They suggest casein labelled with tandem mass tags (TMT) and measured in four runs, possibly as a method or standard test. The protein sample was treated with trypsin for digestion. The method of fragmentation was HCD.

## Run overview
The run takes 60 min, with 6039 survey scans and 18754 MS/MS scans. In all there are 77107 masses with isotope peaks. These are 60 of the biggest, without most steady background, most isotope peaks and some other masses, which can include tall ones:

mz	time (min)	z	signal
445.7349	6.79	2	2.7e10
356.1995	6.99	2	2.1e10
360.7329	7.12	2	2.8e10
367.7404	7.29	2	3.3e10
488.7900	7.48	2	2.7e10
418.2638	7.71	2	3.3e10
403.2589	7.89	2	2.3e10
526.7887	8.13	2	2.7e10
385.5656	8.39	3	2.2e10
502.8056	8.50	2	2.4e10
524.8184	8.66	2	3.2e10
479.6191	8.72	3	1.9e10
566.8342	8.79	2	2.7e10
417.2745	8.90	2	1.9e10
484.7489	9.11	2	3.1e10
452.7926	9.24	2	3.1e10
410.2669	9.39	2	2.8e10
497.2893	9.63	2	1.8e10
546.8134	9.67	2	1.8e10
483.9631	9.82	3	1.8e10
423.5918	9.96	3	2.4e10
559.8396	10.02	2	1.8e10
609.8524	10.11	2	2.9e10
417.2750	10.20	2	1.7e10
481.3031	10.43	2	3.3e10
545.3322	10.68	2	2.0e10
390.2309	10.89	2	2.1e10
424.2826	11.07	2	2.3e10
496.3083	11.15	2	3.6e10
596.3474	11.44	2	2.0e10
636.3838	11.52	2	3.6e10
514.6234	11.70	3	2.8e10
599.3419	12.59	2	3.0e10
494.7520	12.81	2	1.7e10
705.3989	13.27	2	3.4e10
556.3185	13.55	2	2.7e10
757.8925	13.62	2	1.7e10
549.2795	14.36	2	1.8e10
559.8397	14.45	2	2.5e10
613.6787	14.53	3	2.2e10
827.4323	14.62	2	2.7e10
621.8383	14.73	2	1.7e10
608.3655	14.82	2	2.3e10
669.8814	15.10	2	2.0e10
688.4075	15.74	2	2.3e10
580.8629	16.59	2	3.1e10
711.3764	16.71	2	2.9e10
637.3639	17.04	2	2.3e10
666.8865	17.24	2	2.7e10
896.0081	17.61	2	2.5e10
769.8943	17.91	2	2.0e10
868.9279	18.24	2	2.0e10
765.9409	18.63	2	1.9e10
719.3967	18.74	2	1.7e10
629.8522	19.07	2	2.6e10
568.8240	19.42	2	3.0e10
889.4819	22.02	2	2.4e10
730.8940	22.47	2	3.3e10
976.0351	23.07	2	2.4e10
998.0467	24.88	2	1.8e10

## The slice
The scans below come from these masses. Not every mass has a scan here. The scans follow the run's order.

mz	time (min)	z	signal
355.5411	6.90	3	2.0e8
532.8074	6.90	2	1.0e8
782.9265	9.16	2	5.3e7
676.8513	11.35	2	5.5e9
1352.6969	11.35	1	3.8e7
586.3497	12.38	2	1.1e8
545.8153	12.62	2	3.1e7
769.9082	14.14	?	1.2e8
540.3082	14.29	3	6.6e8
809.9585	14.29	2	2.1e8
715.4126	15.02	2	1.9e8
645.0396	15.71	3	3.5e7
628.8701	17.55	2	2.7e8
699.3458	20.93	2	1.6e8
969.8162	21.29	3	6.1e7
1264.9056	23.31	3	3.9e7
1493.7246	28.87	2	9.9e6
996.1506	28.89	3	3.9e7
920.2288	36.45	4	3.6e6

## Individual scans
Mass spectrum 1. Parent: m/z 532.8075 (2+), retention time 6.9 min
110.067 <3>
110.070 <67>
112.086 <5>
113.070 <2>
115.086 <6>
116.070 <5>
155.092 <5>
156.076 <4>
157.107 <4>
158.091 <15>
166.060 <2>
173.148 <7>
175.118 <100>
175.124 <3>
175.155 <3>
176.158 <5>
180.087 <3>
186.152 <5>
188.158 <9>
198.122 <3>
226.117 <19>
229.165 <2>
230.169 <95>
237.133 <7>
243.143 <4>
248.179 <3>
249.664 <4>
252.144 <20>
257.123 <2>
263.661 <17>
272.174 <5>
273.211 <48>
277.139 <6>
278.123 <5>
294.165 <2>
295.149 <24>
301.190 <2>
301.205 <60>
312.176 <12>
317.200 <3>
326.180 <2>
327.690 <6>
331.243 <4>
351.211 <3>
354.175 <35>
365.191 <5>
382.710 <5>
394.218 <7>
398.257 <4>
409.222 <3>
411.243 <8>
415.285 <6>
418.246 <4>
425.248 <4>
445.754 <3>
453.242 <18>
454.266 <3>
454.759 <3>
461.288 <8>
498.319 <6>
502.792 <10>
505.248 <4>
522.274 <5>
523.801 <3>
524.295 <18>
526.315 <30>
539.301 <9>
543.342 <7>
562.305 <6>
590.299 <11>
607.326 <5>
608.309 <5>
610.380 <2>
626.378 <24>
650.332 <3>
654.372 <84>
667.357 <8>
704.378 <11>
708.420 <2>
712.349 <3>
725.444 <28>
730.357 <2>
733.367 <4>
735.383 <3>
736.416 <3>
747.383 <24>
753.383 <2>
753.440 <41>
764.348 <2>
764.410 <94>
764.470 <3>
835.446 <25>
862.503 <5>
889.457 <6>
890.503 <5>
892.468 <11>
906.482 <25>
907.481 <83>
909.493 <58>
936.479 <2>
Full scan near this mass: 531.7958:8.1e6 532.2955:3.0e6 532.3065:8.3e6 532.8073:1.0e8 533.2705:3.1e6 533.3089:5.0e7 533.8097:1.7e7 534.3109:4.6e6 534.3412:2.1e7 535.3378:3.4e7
Annotation: imm H at 110.070; imm R-NH3 at 112.086; y1-H2O at 157.107; y1-NH3 at 158.091; y1 at 175.118; int PQ-CO at 198.122; int PQ at 226.117; tag ion at 230.169; int VH at 237.133; int QQ at 257.123; a1 at 273.211; y2-H2O at 294.165; y2-NH3 at 295.149; b1 at 301.205; y2 at 312.176; int PQQ at 354.175; int QVH at 365.191; y6²⁺ at 382.710; y3-NH3 at 394.218; b2 at 398.257; y3 at 411.243; b6²⁺ at 445.754; int PQQV at 453.242; a3 at 498.319; y4-NH3 at 522.274; prec-H2O²⁺ at 523.801; prec-NH3²⁺ at 524.295; b3 at 526.315; y4 at 539.301; int PQQVH at 590.299; a4 at 626.378; y5-NH3 at 650.332; b4 at 654.372; y5 at 667.357; a5 at 725.444; b5-NH3 at 736.416; y6-NH3 at 747.383; b5 at 753.440; y6 at 764.410; a6 at 862.503; b6 at 890.503
Ranked matches:
1. (+229.16)-APQQVHR (99%)

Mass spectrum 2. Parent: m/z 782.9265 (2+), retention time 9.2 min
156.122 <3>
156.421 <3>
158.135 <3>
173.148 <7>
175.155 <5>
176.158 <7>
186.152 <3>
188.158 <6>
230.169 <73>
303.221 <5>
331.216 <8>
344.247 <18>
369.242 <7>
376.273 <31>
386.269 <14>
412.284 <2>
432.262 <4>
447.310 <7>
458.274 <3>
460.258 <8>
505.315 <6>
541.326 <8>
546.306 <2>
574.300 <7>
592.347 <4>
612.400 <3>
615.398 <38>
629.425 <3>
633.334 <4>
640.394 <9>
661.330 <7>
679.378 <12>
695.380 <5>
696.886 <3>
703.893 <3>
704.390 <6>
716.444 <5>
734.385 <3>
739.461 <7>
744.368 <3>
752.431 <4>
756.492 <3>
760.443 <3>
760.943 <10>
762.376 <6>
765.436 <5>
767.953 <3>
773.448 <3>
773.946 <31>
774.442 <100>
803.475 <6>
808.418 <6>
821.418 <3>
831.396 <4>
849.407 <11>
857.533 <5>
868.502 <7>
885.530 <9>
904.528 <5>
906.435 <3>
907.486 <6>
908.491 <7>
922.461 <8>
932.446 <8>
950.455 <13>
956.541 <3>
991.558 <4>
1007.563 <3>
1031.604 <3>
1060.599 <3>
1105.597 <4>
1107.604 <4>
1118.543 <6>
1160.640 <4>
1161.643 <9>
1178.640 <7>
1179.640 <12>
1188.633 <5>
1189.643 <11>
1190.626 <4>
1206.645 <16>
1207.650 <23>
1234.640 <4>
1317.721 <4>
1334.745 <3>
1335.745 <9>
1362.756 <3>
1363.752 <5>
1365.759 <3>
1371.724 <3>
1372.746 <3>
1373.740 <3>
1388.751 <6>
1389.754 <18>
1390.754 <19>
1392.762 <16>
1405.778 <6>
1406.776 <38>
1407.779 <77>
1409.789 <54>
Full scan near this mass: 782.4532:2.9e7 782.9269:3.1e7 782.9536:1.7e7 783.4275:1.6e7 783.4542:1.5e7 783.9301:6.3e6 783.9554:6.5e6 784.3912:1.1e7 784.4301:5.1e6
Annotation: tag ion at 230.169; a1 at 303.221; b1 at 331.216; y1 at 376.273; a2 at 432.262; y2 at 447.310; b2 at 460.258; a3 at 546.306; b3 at 574.300; y4 at 615.398; a4 at 633.334; b4 at 661.330; y5 at 716.444; a5 at 734.385; b5-H2O at 744.368; b5 at 762.376; y6 at 803.475; a6 at 821.418; b6-H2O at 831.396; b6 at 849.407; y7 at 904.528; a7 at 922.461; b7-H2O at 932.446; b7 at 950.455; y8 at 991.558; y9 at 1105.597; b9 at 1118.543; y10 at 1234.640
Ranked matches:
1. (+229.16)-TENSTSTPAAK(+229.16) (99%)

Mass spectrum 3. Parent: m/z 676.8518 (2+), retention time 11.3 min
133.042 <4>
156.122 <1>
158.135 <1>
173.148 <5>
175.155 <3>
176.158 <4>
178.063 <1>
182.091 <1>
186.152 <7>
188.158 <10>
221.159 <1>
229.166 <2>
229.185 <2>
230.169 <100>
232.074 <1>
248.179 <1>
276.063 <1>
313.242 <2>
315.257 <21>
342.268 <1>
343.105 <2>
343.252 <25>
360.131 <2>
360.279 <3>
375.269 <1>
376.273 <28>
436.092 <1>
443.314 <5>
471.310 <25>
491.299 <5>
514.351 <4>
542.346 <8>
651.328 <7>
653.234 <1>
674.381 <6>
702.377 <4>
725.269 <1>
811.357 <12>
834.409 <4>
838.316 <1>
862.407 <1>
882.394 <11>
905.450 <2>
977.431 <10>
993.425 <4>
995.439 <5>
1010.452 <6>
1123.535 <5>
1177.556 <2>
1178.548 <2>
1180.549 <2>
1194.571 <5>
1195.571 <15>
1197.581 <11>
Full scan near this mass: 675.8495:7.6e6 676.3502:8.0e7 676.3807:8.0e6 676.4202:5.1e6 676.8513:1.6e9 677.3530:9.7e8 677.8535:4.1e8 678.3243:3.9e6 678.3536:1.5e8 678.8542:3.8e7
Annotation: imm C(cam) at 133.042; tag ion at 230.169; int AC(+57.02) at 232.074; int C(+57.02)D at 276.063; a1 at 315.257; b1 at 343.252; int QAC(+57.02) at 360.131; y1 at 376.273; int C(+57.02)C(+57.02)D at 436.092; a2 at 443.314; b2 at 471.310; y2 at 491.299; a3 at 514.351; b3 at 542.346; y3 at 651.328; a4 at 674.381; b4 at 702.377; y4 at 811.357; a5 at 834.409; b5 at 862.407; y5 at 882.394; b6 at 977.431; y6-NH3 at 993.425; y6 at 1010.452
Ranked matches:
1. (+229.16)-LQAC(+57.02)C(+57.02)DK(+229.16) (99%)

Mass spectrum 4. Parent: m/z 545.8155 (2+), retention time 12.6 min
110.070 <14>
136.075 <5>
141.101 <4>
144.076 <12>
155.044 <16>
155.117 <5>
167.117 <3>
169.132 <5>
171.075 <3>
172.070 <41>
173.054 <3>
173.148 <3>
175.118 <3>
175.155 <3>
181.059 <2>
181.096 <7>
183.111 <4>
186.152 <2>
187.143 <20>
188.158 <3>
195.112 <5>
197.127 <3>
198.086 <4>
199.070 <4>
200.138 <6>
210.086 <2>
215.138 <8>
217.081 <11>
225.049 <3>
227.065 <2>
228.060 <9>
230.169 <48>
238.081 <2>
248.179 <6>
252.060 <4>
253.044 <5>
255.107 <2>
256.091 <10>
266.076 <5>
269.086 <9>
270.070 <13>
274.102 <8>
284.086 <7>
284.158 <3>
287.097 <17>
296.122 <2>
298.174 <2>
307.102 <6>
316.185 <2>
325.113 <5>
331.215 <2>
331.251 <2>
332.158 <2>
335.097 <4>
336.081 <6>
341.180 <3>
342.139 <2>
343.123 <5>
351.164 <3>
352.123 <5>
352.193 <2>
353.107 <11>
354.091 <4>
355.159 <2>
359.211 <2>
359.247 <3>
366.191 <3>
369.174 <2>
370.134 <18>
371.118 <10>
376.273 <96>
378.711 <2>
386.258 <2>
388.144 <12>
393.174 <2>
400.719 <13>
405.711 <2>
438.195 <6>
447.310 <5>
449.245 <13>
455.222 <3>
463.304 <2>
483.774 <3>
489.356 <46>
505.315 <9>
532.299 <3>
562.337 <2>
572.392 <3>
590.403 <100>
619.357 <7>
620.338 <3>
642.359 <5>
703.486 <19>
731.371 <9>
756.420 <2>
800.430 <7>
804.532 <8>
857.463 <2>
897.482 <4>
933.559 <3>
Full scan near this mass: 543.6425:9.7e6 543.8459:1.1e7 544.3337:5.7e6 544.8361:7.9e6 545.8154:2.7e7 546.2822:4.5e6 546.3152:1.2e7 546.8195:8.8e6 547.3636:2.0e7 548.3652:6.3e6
Annotation: a2 at 144.076; b2-NH3 at 155.044; b2 at 172.070; int GD at 173.054; int TI-CO at 187.143; int TI-H2O at 197.127; int DT-H2O at 199.070; int TI at 215.138; int DT at 217.081; tag ion at 230.169; int GDT-H2O at 256.091; b3-H2O at 269.086; b3-NH3 at 270.070; int GDT at 274.102; b3 at 287.097; int TIT-H2O at 298.174; int TIT at 316.185; y1-NH3 at 359.247; b4-H2O at 370.134; b4-NH3 at 371.118; y1 at 376.273; b4 at 388.144; y2 at 489.356; y3-H2O at 572.392; y3 at 590.403; y4 at 703.486; y5 at 804.532
Ranked matches:
1. NGDTITIK(+229.16) (99%)

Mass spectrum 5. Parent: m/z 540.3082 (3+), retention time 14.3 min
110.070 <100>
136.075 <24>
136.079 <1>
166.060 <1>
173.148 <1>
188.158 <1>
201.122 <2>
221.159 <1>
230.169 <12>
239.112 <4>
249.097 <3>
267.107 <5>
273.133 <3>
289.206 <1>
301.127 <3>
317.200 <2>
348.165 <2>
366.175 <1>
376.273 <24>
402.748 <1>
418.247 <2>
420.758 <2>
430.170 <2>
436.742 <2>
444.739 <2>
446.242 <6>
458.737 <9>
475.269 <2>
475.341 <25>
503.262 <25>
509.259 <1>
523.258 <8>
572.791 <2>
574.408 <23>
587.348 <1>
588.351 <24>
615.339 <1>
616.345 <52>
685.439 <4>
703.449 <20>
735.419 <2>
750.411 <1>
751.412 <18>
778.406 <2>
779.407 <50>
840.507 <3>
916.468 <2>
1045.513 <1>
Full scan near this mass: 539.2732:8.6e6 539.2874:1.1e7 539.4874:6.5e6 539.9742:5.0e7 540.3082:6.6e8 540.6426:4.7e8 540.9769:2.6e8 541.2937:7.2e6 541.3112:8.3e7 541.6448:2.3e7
Annotation: imm H at 110.070; imm Y at 136.075; tag ion at 230.169; int HE-CO at 239.112; int HE-H2O at 249.097; int HE at 267.107; int YH-CO at 273.133; a1 at 289.206; int YH at 301.127; b1 at 317.200; int HEV-H2O at 348.165; int HEV at 366.175; y1 at 376.273; a2 at 418.247; y5²⁺ at 420.758; int YHE at 430.170; b2 at 446.242; b6²⁺ at 458.737; a3 at 475.269; y2 at 475.341; b3 at 503.262; b7²⁺ at 523.258; b8²⁺ at 572.791; y3 at 574.408; a4 at 588.351; b4 at 616.345; y4-H2O at 685.439; y4 at 703.449; a5 at 751.412; b5 at 779.407; y5 at 840.507; b6 at 916.468; b7 at 1045.513
Ranked matches:
1. (+229.16)-SEGLYHEVVK(+229.16) (99%)

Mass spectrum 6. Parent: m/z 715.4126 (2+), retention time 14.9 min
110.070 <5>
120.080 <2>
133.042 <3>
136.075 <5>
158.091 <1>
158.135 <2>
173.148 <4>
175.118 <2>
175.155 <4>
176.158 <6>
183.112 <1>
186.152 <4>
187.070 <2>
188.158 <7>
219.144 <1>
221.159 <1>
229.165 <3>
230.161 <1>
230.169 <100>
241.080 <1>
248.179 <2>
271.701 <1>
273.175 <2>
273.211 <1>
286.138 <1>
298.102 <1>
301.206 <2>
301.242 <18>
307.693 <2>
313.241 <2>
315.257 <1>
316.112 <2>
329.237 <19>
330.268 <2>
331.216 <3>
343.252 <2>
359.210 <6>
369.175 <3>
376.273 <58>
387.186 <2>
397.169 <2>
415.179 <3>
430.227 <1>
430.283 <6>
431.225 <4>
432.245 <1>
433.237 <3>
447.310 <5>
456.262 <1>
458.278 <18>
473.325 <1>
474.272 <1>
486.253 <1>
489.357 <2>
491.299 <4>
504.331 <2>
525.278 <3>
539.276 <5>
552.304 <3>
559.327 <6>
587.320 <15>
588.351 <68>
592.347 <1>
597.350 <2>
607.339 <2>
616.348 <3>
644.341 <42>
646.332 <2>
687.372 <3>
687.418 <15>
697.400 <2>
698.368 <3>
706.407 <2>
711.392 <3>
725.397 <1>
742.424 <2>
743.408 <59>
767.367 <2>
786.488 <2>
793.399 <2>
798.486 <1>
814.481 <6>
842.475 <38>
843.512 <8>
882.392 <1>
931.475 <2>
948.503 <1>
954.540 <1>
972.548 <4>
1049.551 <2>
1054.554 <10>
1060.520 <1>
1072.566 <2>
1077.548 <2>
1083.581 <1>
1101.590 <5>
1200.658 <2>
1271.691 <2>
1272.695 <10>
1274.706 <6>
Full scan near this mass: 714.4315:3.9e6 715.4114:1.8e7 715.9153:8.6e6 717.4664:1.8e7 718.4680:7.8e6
Annotation: int EG at 187.070; tag ion at 230.169; int EGV at 286.138; int EEG-H2O at 298.102; a1 at 301.242; int EEG at 316.112; b1 at 329.237; y1 at 376.273; int EEGV at 415.179; a2 at 430.283; b2 at 458.278; y2-NH3 at 474.272; y2 at 491.299; a3 at 559.327; b3 at 587.320; y3 at 588.351; a4 at 616.348; b4 at 644.341; y4 at 687.418; prec-H2O²⁺ at 706.407; b5-H2O at 725.397; b5 at 743.408; y5 at 786.488; a6 at 814.481; b6 at 842.475; y6 at 843.512; y7-H2O at 954.540; y7 at 972.548; b8 at 1054.554; y8-H2O at 1083.581; y8 at 1101.590
Ranked matches:
1. (+229.16)-VEEGVVPDK(+229.16) (99%)
Likely also present: (+229.16)-LRDNYGELADC(+57.02)C(+57.02)AK(+229.16) (3+), giving y2 at 447.310; y3 at 607.339; y4 at 767.367; y5 at 882.392; b6 at 948.503; b7 at 1077.548

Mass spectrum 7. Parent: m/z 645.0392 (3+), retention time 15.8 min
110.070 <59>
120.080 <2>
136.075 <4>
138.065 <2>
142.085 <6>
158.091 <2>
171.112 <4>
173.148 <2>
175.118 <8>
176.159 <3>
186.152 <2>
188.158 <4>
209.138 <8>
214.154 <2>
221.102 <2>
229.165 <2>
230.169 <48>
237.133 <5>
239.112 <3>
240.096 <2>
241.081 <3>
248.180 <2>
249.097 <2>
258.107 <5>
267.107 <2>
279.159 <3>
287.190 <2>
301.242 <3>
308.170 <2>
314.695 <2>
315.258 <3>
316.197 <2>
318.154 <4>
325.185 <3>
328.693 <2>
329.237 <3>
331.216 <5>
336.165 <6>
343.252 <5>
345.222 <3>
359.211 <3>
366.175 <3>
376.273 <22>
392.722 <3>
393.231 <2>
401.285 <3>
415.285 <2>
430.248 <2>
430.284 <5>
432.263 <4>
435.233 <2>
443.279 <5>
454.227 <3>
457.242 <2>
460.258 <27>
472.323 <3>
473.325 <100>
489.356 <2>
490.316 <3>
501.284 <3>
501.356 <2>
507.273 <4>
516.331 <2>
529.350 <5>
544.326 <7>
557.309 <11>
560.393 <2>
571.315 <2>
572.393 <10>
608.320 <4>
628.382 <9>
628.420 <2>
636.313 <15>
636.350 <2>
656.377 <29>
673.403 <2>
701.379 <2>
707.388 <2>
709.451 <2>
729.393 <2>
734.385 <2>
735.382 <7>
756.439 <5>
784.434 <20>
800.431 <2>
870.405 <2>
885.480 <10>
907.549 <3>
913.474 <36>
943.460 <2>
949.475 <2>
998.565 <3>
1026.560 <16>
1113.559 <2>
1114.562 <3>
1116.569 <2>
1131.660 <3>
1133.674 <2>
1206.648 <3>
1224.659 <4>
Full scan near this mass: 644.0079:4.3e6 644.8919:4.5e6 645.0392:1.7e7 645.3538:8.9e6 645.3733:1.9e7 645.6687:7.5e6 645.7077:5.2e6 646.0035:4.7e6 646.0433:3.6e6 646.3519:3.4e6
Annotation: imm H at 110.070; int HV-CO at 209.138; int TH-H2O at 221.102; tag ion at 230.169; int HV at 237.133; int TH at 239.112; int QE-H2O at 240.096; int QE at 258.107; int PTH-H2O at 318.154; int PVQ at 325.185; b1 at 331.216; int PTH at 336.165; y1 at 376.273; a2 at 432.263; int PTHV at 435.233; int EPVQ at 454.227; b2 at 460.258; y2 at 473.325; b3 at 557.309; y3 at 572.393; a4 at 628.382; b4 at 656.377; y4 at 709.451; a5 at 756.439; b5 at 784.434; a6 at 885.480; y6 at 907.549; b6 at 913.474; a7 at 998.565; b7 at 1026.560; y8-H2O at 1131.660; b9-H2O at 1206.648; b9 at 1224.659
Ranked matches:
1. (+229.16)-TEPVQELPTHVPK(+229.16) (99%)

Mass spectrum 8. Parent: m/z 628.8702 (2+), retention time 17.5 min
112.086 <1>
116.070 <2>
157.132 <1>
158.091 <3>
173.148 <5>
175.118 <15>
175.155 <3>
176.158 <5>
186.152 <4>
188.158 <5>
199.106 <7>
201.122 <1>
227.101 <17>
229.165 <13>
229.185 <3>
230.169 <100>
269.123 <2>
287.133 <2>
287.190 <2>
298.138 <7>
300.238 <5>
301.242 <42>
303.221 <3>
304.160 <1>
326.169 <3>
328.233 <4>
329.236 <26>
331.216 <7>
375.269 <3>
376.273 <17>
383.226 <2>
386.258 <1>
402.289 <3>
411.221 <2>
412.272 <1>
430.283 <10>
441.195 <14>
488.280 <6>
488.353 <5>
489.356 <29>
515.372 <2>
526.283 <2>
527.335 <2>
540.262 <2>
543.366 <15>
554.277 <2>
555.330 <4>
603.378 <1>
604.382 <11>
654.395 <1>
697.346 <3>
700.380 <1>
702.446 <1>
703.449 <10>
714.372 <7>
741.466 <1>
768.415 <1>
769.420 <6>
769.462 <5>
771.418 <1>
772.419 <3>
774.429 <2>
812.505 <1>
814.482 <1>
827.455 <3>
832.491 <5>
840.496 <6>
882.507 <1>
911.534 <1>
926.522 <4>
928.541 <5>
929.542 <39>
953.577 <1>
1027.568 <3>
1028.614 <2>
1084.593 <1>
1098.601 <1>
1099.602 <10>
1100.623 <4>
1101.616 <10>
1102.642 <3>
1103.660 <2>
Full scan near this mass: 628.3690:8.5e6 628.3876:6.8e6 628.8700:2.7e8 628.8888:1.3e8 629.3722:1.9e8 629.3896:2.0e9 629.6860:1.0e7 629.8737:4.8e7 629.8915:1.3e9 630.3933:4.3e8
Annotation: imm R-NH3 at 112.086; y1-NH3 at 158.091; y1 at 175.118; tag ion at 230.169; y2-NH3 at 287.133; a1 at 303.221; y2 at 304.160; b1 at 331.216; a2 at 402.289; b2-H2O at 412.272; b2 at 430.283; y4 at 488.280; a3 at 515.372; b3 at 543.366; y6-NH3 at 697.346; y6 at 714.372; a5 at 741.466; b5 at 769.462; a6 at 812.505; y7 at 827.455; b6 at 840.496; y8 at 926.522; b7 at 953.577
Ranked matches:
1. (+229.16)-TVLPEALER (99%)

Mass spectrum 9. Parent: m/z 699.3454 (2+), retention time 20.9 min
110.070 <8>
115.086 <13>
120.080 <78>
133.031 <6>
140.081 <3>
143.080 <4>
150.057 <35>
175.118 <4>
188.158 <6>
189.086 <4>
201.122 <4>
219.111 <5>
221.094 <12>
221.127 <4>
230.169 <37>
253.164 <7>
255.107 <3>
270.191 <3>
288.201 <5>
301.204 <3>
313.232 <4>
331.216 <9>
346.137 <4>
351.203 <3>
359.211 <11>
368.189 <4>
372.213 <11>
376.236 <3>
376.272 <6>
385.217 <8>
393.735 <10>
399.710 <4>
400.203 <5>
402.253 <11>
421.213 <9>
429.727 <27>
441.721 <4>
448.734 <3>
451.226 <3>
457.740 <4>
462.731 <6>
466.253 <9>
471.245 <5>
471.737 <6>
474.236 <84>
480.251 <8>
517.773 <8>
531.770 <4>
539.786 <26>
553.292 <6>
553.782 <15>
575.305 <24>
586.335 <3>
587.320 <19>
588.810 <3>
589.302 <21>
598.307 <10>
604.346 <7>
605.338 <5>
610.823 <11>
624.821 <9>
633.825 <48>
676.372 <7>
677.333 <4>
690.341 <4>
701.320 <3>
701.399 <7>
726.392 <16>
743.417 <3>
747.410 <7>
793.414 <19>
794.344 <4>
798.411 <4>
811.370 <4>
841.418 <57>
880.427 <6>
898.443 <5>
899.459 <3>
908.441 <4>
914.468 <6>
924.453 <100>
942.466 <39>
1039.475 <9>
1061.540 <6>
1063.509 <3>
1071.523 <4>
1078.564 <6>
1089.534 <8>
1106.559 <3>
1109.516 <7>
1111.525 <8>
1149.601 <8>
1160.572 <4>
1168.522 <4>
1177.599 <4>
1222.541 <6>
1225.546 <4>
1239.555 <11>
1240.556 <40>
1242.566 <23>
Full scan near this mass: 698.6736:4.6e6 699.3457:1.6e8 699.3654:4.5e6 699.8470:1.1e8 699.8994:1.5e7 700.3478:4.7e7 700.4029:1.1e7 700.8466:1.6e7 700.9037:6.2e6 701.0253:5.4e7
Annotation: int AA-CO at 115.086; imm F at 120.080; int AA at 143.080; y1 at 150.057; int FA at 219.111; y2 at 221.094; tag ion at 230.169; int LR at 270.191; a1 at 331.216; b1 at 359.211; int DLR at 385.217; b5-NH3²⁺ at 421.213; b5²⁺ at 429.727; y8²⁺ at 462.731; b6-H2O²⁺ at 471.245; b6-NH3²⁺ at 471.737; b2 at 474.236; b6²⁺ at 480.251; b7²⁺ at 553.782; b3 at 587.320; b8²⁺ at 589.302; b9²⁺ at 624.821; prec-H2O²⁺ at 690.341; b4-NH3 at 726.392; b4 at 743.417; y7-NH3 at 794.344; y7 at 811.370; b5-NH3 at 841.418; y8 at 924.453; b6-NH3 at 942.466; y9 at 1039.475; a7 at 1078.564; b7-NH3 at 1089.534; b7 at 1106.559; a8 at 1149.601; b8-NH3 at 1160.572; b8 at 1177.599
Ranked matches:
1. (+229.16)-EDLRDTFAAM (99%)

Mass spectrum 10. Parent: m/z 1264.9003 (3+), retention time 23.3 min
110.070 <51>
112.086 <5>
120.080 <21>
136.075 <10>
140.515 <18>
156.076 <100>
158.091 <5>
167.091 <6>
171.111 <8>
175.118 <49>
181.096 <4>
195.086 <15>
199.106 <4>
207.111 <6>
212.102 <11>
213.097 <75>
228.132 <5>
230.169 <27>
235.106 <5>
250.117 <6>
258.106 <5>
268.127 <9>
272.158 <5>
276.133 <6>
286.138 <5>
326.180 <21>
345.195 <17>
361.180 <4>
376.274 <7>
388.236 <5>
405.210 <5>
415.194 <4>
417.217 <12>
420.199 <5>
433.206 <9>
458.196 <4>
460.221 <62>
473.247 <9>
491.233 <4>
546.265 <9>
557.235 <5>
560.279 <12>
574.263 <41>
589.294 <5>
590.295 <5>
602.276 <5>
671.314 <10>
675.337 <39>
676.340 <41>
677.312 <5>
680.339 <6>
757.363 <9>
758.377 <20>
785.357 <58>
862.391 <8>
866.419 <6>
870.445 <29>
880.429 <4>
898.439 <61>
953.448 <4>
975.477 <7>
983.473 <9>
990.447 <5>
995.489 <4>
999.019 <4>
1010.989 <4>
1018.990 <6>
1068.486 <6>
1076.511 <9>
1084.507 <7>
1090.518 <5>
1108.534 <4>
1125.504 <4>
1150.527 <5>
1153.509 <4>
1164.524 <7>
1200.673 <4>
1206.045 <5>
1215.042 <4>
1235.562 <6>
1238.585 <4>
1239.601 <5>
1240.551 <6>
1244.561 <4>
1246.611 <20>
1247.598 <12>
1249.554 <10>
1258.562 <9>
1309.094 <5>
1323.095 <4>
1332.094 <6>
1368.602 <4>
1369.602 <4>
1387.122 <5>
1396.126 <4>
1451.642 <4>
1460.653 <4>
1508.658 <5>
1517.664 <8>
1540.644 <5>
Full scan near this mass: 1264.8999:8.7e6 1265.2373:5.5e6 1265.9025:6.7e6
Annotation: imm R-NH3 at 112.086; imm Y at 136.075; y1-NH3 at 158.091; y1 at 175.118; tag ion at 230.169; y4 at 420.199; y5 at 491.233; y6 at 677.312; b4 at 680.339; y8 at 862.391; b5 at 866.419; b6 at 953.448; y9 at 990.447; b8 at 1125.504; y10 at 1153.509; b9 at 1238.585; y13 at 1368.602; y13+i at 1369.602; y15 at 1540.644
Ranked matches:
1. (+229.16)-YEGTWSN(+0.98)GLQDGYGVETYGDGGTYQGQWAGGMR picked at isotope +2 (90%)

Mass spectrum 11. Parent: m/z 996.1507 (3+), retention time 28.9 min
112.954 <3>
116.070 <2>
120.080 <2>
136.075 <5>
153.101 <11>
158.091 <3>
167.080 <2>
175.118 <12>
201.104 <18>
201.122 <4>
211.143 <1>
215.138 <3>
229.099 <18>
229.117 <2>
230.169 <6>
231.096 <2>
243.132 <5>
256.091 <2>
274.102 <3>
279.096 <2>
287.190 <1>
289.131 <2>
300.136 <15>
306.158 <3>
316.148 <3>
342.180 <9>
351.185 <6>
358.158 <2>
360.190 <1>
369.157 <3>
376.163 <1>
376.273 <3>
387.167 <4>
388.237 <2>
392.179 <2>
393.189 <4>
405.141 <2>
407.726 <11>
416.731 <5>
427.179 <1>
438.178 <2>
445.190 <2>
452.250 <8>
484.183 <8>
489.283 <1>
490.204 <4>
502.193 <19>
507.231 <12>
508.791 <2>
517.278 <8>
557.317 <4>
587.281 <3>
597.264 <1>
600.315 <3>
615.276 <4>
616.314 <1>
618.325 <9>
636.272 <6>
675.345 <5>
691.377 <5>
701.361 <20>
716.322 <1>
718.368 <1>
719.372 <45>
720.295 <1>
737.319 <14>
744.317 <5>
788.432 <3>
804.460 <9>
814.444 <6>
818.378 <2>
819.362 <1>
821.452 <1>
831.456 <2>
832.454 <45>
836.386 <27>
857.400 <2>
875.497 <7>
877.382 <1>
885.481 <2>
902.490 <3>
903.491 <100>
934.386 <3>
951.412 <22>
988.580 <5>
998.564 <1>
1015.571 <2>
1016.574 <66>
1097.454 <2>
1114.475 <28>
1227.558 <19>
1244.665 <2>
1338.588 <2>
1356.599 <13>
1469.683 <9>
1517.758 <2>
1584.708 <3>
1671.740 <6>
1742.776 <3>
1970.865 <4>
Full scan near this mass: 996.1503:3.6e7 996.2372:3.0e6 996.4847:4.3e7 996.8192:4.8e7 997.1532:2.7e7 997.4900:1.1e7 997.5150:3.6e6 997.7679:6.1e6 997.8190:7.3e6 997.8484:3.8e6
Annotation: imm Y at 136.075; y1-NH3 at 158.091; y1 at 175.118; int PM-CO at 201.104; int VT at 201.122; int LP at 211.143; int TL at 215.138; int PM at 229.099; int DL at 229.117; tag ion at 230.169; int TE at 231.096; int LE at 243.132; int ASD-H2O at 256.091; int ASD at 274.102; int YD at 279.096; b1 at 287.190; y2-NH3 at 289.131; int PMA at 300.136; y2 at 306.158; int SDL at 316.148; int LPM at 342.180; int DLE at 358.158; y3-NH3 at 376.163; int PMAS at 387.167; b2 at 388.237; int LYD at 392.179; y3 at 393.189; int MASD at 405.141; int SDLE at 445.190; a3 at 489.283; y4-NH3 at 490.204; int PMASD at 502.193; y4 at 507.231; b3 at 517.278; b4-H2O at 600.315; int PMASDL at 615.276; b4 at 618.325; y5 at 636.272; a5 at 691.377; b5-H2O at 701.361; b5 at 719.372; y6-NH3 at 720.295; y6 at 737.319; a6 at 804.460; b6-H2O at 814.444; y7-H2O at 818.378; y7-NH3 at 819.362; b6 at 832.454; y7 at 836.386; a7 at 875.497; b7-H2O at 885.481; b7 at 903.491; y8-NH3 at 934.386; y8 at 951.412; a8 at 988.580; b8-H2O at 998.564; b8 at 1016.574; y9-NH3 at 1097.454; y9 at 1114.475; y10 at 1227.558; b10 at 1244.665; y11-H2O at 1338.588; y11 at 1356.599; y12 at 1469.683; b13 at 1517.758; y13 at 1584.708; y14 at 1671.740; y15 at 1742.776; y17 at 1970.865
Ranked matches:
1. (+229.16)-GTETTLALPMASDLELYDVTENSMR (99%)

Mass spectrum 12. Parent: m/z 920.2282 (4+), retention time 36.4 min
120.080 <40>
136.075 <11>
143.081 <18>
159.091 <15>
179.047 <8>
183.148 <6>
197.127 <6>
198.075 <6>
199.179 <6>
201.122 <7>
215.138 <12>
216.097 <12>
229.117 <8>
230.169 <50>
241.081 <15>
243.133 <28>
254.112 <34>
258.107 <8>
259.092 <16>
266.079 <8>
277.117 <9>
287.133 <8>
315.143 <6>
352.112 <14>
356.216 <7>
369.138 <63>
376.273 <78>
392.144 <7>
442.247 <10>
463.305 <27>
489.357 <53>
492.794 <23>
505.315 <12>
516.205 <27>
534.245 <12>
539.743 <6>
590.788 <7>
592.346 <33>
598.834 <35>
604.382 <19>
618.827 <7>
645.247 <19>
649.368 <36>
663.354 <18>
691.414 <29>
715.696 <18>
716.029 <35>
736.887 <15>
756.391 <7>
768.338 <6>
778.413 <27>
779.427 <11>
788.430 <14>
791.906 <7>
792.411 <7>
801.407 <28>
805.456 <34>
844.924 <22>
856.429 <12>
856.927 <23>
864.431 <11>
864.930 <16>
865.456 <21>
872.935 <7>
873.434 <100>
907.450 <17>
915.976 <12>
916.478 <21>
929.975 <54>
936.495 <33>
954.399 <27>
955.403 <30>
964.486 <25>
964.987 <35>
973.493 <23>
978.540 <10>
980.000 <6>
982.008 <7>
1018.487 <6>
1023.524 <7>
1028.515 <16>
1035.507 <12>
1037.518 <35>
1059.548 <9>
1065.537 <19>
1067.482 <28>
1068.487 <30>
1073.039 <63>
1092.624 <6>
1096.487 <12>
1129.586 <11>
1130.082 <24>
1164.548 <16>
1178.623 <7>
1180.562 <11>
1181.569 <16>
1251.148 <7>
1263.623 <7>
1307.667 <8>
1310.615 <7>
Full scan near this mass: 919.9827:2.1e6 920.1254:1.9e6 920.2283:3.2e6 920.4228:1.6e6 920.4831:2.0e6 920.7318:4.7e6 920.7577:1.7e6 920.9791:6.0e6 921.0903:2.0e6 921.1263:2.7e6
Annotation: imm F at 120.080; int IS at 201.122; int LE-CO at 215.138; int SQ at 216.097; int DL at 229.117; tag ion at 230.169; int LE at 243.133; int EF at 277.117; int SQA at 287.133; int LLE at 356.216; y1 at 376.273; int DEF at 392.144; y2 at 489.357; b5²⁺ at 492.794; b7²⁺ at 598.834; y3 at 604.382; b8²⁺ at 663.354; y4 at 691.414; b9²⁺ at 736.887; y5-NH3 at 788.430; b10-H2O²⁺ at 792.411; b10²⁺ at 801.407; y5 at 805.456; b11²⁺ at 844.924; b12-H2O²⁺ at 864.431; b12-H2O²⁺+i at 864.930; b12²⁺ at 873.434; prec-NH3⁴⁺ at 915.976; b13²⁺ at 929.975; y6 at 936.495; b14-H2O²⁺ at 964.486; b14-NH3²⁺ at 964.987; b14²⁺ at 973.493; b15-H2O²⁺ at 1028.515; b15²⁺ at 1037.518; y7 at 1065.537; b16²⁺ at 1073.039; b17²⁺ at 1129.586; b17²⁺+i at 1130.082; y8 at 1178.623; y9 at 1307.667
Ranked matches:
1. (+229.16)-PNGEK(+229.16)PDEFESGISQALLELEMNSDLK(+229.16) (99%)

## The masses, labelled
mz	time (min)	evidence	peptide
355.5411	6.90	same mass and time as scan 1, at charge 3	(+229.16)-APQQVHR
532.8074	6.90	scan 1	(+229.16)-APQQVHR
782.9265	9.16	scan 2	(+229.16)-TENSTSTPAAK(+229.16)
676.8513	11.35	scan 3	(+229.16)-LQAC(+57.02)C(+57.02)DK(+229.16)
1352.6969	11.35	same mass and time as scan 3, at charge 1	(+229.16)-LQAC(+57.02)C(+57.02)DK(+229.16)
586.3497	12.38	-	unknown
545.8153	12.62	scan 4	NGDTITIK(+229.16)
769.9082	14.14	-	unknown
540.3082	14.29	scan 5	(+229.16)-SEGLYHEVVK(+229.16)
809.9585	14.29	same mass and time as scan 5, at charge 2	(+229.16)-SEGLYHEVVK(+229.16)
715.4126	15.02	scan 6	(+229.16)-VEEGVVPDK(+229.16)
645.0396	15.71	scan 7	(+229.16)-TEPVQELPTHVPK(+229.16)
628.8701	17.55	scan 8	(+229.16)-TVLPEALER
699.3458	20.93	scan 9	(+229.16)-EDLRDTFAAM
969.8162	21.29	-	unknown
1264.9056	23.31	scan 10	(+229.16)-YEGTWSN(+0.98)GLQDGYGVETYGDGGTYQGQWAGGMR picked at isotope +2
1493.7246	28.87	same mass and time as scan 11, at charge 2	(+229.16)-GTETTLALPMASDLELYDVTENSMR
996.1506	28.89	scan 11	(+229.16)-GTETTLALPMASDLELYDVTENSMR
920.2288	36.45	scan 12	(+229.16)-PNGEK(+229.16)PDEFESGISQALLELEMNSDLK(+229.16)